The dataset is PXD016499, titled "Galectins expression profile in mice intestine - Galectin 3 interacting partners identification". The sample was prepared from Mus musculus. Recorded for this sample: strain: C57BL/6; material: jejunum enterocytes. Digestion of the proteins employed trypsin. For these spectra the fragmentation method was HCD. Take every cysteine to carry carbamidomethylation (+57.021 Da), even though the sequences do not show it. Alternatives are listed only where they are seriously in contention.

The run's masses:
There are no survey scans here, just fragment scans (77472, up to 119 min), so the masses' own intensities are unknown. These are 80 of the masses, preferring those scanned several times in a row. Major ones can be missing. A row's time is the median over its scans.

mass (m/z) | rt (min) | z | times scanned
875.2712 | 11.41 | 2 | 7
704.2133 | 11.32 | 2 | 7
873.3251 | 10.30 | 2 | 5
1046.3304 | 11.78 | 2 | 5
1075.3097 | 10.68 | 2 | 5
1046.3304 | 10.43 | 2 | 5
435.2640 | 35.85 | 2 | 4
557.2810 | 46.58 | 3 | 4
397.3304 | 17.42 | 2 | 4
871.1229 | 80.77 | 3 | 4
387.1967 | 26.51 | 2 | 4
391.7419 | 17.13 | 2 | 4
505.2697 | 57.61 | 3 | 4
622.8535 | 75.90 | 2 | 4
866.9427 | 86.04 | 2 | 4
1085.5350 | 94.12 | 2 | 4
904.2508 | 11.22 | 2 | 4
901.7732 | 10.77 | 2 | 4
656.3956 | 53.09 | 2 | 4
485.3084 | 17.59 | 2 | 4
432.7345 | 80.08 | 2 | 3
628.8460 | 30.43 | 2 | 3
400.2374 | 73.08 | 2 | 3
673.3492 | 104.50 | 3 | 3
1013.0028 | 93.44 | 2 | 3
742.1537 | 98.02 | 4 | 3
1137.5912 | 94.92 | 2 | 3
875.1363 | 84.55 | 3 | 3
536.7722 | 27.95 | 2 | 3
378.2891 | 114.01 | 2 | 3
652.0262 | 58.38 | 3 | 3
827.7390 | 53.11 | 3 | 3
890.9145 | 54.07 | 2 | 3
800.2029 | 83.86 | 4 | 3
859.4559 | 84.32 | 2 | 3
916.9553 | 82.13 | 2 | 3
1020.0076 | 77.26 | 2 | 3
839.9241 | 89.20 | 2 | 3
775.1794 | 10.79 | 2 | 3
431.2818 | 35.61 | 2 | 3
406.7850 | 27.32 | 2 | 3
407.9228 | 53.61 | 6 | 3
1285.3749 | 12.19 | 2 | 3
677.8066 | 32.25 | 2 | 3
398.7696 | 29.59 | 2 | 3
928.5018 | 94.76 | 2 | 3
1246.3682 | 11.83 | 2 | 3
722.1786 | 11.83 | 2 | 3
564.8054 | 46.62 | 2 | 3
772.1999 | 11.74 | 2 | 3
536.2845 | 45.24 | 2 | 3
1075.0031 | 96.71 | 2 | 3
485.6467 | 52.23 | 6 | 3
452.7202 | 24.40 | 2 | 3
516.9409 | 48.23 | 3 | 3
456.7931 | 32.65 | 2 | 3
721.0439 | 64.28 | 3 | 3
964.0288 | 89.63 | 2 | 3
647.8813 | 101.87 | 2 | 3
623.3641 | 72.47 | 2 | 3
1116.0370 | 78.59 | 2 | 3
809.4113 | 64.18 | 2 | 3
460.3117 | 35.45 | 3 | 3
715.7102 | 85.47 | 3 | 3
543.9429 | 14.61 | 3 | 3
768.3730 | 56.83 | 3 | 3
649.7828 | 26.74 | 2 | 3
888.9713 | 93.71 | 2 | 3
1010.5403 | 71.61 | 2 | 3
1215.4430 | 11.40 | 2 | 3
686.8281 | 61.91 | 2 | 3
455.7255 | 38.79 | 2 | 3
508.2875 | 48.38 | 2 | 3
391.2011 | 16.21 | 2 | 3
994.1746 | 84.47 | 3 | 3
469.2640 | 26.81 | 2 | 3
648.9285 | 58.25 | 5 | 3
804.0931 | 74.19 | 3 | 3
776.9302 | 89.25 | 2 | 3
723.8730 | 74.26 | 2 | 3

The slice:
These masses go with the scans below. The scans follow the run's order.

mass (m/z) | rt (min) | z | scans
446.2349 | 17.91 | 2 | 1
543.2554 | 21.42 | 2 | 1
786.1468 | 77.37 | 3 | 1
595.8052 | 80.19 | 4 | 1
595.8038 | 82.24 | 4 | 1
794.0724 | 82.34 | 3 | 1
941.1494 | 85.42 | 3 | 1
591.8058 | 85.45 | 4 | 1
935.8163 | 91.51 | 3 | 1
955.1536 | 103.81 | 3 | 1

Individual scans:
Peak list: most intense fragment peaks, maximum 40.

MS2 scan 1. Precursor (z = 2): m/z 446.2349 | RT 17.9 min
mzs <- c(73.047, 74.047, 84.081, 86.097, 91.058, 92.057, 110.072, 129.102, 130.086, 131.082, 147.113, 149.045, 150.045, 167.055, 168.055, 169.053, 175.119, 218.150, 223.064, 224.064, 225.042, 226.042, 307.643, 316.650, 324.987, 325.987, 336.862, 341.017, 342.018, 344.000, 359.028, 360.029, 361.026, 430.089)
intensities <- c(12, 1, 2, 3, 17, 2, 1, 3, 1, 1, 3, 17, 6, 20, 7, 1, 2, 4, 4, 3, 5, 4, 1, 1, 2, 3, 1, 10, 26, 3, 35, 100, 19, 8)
Peptide: no peptide assigned

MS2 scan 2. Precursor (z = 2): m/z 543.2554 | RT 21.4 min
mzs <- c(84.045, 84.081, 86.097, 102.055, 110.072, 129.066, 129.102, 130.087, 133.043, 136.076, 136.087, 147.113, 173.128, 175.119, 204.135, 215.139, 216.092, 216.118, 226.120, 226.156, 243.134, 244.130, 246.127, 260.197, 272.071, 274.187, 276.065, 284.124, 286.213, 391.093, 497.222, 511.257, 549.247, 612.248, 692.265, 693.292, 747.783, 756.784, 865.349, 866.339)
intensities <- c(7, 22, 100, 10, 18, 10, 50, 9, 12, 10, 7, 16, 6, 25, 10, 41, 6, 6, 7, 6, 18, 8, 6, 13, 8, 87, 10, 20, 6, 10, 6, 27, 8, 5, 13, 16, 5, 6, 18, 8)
Peptide: [+26.0157]-HGSNLEAM[+15.9949]GK, probability 0.30 or [+26.0157]-H[+15.9949]GSNLEAMGK, probability 0.05
The peaks do not settle the modification site.
Fragment annotation (best match): immonium L/I 86.097, y1-H2O 129.102, prec-CH4SO 2+ 511.257, immonium K-NH3 84.081, immonium H 110.072, b8-NH3 865.349, y1 147.113, y2 204.135, immonium E 102.055, y1-NH3 130.087, a1 136.087, immonium E-H2O 84.045

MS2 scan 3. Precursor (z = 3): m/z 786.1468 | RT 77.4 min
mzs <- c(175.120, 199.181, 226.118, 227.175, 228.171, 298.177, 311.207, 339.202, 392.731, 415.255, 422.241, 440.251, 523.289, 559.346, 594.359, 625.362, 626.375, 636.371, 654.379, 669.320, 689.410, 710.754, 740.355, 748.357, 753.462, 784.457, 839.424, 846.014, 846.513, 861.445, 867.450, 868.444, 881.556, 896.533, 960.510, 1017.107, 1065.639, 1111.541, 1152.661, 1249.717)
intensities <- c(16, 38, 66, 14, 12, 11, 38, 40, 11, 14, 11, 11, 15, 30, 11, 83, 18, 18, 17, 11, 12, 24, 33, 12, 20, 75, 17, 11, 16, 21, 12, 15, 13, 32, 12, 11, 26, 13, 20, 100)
Peptide: LLPGAITTIVKPPSAIPQPTITK, probability 0.90
Fragment annotation: y12 1249.717, y12 2+ 625.362, y7 784.457, int. PQ 226.118, int. IPQ 339.202, a2 199.181, y17 2+ 896.533, y5 559.346, y21 2+ 1065.639, y21 3+ 710.754, y11 1152.661, y16 2+ 13C 846.513, int. TTIV 415.255, b2 227.175, y13 2+ 689.410, int. VK 228.171, y16 2+ 846.014, y7 2+ 392.731, y20 2+ 1017.107, int. QPTI 440.251

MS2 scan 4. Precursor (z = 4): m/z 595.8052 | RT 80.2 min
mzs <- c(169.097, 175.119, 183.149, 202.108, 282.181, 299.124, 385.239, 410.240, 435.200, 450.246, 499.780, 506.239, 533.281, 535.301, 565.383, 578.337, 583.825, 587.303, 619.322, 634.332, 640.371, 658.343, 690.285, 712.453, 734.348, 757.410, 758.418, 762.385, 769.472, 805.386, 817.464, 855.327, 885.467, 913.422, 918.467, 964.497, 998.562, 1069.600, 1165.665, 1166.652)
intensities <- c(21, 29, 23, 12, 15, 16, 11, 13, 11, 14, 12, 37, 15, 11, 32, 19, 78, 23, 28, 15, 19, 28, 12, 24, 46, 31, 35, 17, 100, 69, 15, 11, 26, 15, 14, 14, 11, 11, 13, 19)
Peptide: EMKGDFM[+15.9949]FVIPALQVAHFQR, probability 0.90 or EM[+15.9949]KGDFMFVIPALQVAHFQR, probability 0.05
The peaks do not settle the modification site.
Fragment annotation (best match): y10 2+ 583.825, y6 757.410, y1 175.119, y5 658.343, y7 885.467, y4 587.303, y10 1166.652, y11 2+ 640.371, int. IPA 282.181, y3 450.246, int. PALQ 410.240, y8 2+ 499.780, b6-H2O 690.285, y8 998.562, b7 855.327, y9 1069.600, y9 2+ 535.301

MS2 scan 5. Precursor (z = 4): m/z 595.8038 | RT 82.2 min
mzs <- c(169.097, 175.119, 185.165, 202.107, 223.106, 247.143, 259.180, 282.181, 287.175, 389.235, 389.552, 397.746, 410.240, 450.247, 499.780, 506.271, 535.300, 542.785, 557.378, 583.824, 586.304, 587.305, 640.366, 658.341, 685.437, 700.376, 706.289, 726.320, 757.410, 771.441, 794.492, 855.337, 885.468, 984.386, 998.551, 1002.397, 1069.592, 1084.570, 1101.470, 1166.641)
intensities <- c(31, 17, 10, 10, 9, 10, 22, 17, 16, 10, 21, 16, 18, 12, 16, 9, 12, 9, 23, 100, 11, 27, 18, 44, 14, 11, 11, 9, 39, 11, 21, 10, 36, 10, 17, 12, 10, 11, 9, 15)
The same precursor as scan 4, but 2 min later. A modification may sit on another residue here, which would move the fragments between the two sites. Recurring here: that scan's y7, y8, y8 2+, y9, y9 2+, y10, y10 2+ and y11 2+.
Peptide: EM[+15.9949]KGDFMFVIPALQVAHFQR, probability 0.85 or EMKGDFM[+15.9949]FVIPALQVAHFQR, probability 0.10
The peaks do not settle the modification site.
Fragment annotation (best match): y10 2+ 583.824, y5 658.341, y6 757.410, y7 885.468, int. PA 169.097, y4 587.305, y10 3+ 389.552, int. PALQ 410.240, y11 2+ 640.366, y8 998.551, y1 175.119, int. IPA 282.181, y8 2+ 499.780, y10 1166.641, y3 450.247, y9 2+ 535.300, b8 1002.397, b6-H2O 706.289, b7 855.337, y9 1069.592, int. FV 247.143, b8-H2O 984.386, b9 1101.470

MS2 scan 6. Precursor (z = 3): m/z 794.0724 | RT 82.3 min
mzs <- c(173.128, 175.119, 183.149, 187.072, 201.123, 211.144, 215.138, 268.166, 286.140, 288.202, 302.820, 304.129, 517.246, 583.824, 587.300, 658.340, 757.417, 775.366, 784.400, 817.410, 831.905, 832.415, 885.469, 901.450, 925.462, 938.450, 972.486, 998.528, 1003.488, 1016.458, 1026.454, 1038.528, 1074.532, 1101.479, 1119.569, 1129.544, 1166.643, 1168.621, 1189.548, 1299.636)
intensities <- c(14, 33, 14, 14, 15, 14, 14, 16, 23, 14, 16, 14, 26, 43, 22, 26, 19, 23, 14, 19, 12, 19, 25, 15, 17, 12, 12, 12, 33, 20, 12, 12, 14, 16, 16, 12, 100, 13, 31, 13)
The same neutral mass as scan 4, in a different charge state, but 2 min later. Recurring here: that scan's y1, y4, y5, y6, y7, y10 and y10 2+.
Peptide: EMKGDFM[+15.9949]FVIPALQVAHFQR, probability 0.60 or EM[+15.9949]KGDFMFVIPALQVAHFQR, probability 0.30
The peaks do not settle the modification site.
Fragment annotation (best match): y10 1166.643, y10 2+ 583.824, y1 175.119, y5 658.340, y7 885.469, y4 587.300, y6 757.417, b9 1101.479

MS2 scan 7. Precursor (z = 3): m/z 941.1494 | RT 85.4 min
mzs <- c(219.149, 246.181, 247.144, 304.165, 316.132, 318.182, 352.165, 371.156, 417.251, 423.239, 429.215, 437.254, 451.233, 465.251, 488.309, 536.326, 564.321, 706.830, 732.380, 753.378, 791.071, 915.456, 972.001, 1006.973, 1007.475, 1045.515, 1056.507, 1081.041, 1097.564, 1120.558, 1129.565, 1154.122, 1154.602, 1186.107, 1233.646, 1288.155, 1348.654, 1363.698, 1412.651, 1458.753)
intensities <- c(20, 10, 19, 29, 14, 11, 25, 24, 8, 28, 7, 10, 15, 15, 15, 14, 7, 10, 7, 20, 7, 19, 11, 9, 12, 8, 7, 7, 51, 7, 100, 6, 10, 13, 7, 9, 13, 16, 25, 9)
Peptide: VFGFLPAM[+15.9949]IGGQEGPAPTRFEDLEVK, probability 0.90
Fragment annotation: y21 2+ 1129.565, y21-CH4SO 2+ 1097.564, b3 304.165, a4 423.239, int. FGF 352.165, a2 219.149, y17 2+ 915.456, b2 247.144, b13 1363.698, y4 488.309, b4 451.233, int. FGFL 465.251, int. PAM[+15.9949] 316.132, a5 536.326, y22 2+ 1186.107, int. GFL 318.182, b19 2+ 972.001, y2 246.181, y24 2+ 1288.155, y13 1458.753, b20 2+ 1045.515, b5 564.321, int. LPAM[+15.9949] 429.215, y20 2+ 1081.041, y6 732.380, y10 1233.646, y21-H2O 2+ 1120.558

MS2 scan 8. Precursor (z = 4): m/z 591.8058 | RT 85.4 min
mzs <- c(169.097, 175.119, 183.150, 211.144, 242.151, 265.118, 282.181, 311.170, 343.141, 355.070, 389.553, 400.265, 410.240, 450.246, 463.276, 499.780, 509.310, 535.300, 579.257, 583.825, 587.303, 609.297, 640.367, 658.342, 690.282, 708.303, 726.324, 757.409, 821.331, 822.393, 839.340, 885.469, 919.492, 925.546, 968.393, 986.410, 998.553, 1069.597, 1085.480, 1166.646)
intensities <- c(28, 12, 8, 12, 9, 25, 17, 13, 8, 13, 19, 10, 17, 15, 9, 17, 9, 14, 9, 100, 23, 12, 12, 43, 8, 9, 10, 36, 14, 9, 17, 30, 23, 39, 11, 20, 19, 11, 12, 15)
Relative to scan 5, the neutral mass is about 15.99 Da lighter. The peaks in common include scan 5's y8, y8 2+, y9, y9 2+, y10, y10 2+, y10 3+ and y11 2+. Moved by the same mass: scan 5's b7 to 839.340, b8 to 986.410, b9 to 1085.480.
Peptide: EMKGDFMFVIPALQVAHFQR, probability 0.99
Fragment annotation: y10 2+ 583.825, y5 658.342, y6 757.409, y7 885.469, int. PA 169.097, y4 587.303, b8 986.410, y10 3+ 389.553, y8 998.553, y8 2+ 499.780, b7 839.340, int. IPA 282.181, int. PALQ 410.240, y10 1166.646, y3 450.246, b7-H2O 821.331, y9 2+ 535.300, b9 1085.480, y1 175.119, y11 2+ 640.367, int. IP 211.144, b8-H2O 968.393, y9 1069.597, b6 708.303, int. LQ 242.151, int. PALQV 509.310, int. IP-CO 183.150

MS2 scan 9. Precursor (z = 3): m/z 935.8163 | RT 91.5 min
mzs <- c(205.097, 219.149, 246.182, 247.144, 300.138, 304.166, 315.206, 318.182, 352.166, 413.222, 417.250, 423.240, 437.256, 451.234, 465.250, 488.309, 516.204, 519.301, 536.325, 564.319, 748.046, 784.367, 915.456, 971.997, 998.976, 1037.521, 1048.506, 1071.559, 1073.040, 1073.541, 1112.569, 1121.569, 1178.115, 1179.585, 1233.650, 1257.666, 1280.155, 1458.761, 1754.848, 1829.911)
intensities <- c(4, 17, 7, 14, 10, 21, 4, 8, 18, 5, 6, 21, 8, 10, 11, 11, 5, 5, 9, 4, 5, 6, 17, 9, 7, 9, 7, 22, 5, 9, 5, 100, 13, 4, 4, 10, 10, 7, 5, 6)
Compared with scan 7, this peptide measures about 16.00 Da lighter. Recurring here: scan 7's b3, b4, b5, y2, y4, y10, y13 and y17 2+. Moved by the same mass, divided by the ion's charge: scan 7's y20 2+ to 1073.040, y21 2+ to 1121.569, y22 2+ to 1178.115, y24 2+ to 1280.155.
Peptide: VFGFLPAMIGGQEGPAPTRFEDLEVK, probability 0.90
Fragment annotation: y21 2+ 1121.569, b3 304.166, a4 423.240, int. FGF 352.166, y17 2+ 915.456, a2 219.149, b2 247.144, y22 2+ 1178.115, y4 488.309, int. FGFL 465.250, int. PAM 300.138, b4 451.234, y24 2+ 1280.155, y20 2+ 13C 1073.541, a5 536.325, y18 2+ 971.997, int. GFL 318.182, y2 246.182, y13 1458.761, y17 1829.911, int. LPAM 413.222, y20 2+ 1073.040, y21-H2O 2+ 1112.569, b5 564.319, y10 1233.650, int. FG 205.097

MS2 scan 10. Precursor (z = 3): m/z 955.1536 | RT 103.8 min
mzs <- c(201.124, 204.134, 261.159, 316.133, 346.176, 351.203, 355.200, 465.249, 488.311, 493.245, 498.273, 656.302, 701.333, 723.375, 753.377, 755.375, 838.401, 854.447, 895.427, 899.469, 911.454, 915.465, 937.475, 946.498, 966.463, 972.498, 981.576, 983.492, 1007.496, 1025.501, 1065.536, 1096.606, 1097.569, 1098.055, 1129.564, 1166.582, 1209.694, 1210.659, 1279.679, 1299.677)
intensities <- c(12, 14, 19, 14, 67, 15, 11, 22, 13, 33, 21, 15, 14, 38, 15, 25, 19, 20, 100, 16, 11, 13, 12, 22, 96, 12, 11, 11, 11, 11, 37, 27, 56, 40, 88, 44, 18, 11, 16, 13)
Peptide: [+42.0106]-VFGFLPAM[+15.9949]IGGQEGPAPTRFEDLEVK, probability 0.35
Fragment annotation: y21 2+ 1129.564, b3 346.176, y21-CH4SO 2+ 1097.569, b4 493.245, a4 465.249, a2 261.159, int. PAM[+15.9949] 316.133, y17 2+ 915.465, y4 488.311

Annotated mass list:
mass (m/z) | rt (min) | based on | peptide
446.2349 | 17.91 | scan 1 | unlabelled
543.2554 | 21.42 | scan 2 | [+26.0157]-HGSNLEAM[+15.9949]GK (only a guess)
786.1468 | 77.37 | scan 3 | LLPGAITTIVKPPSAIPQPTITK
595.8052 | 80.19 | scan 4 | EMKGDFM[+15.9949]FVIPALQVAHFQR (site uncertain)
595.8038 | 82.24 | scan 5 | EM[+15.9949]KGDFMFVIPALQVAHFQR (site uncertain)
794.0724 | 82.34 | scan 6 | EMKGDFM[+15.9949]FVIPALQVAHFQR (site uncertain)
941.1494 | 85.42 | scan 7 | VFGFLPAM[+15.9949]IGGQEGPAPTRFEDLEVK
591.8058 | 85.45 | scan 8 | EMKGDFMFVIPALQVAHFQR
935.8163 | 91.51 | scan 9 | VFGFLPAMIGGQEGPAPTRFEDLEVK
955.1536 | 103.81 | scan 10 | [+42.0106]-VFGFLPAM[+15.9949]IGGQEGPAPTRFEDLEVK (only a guess)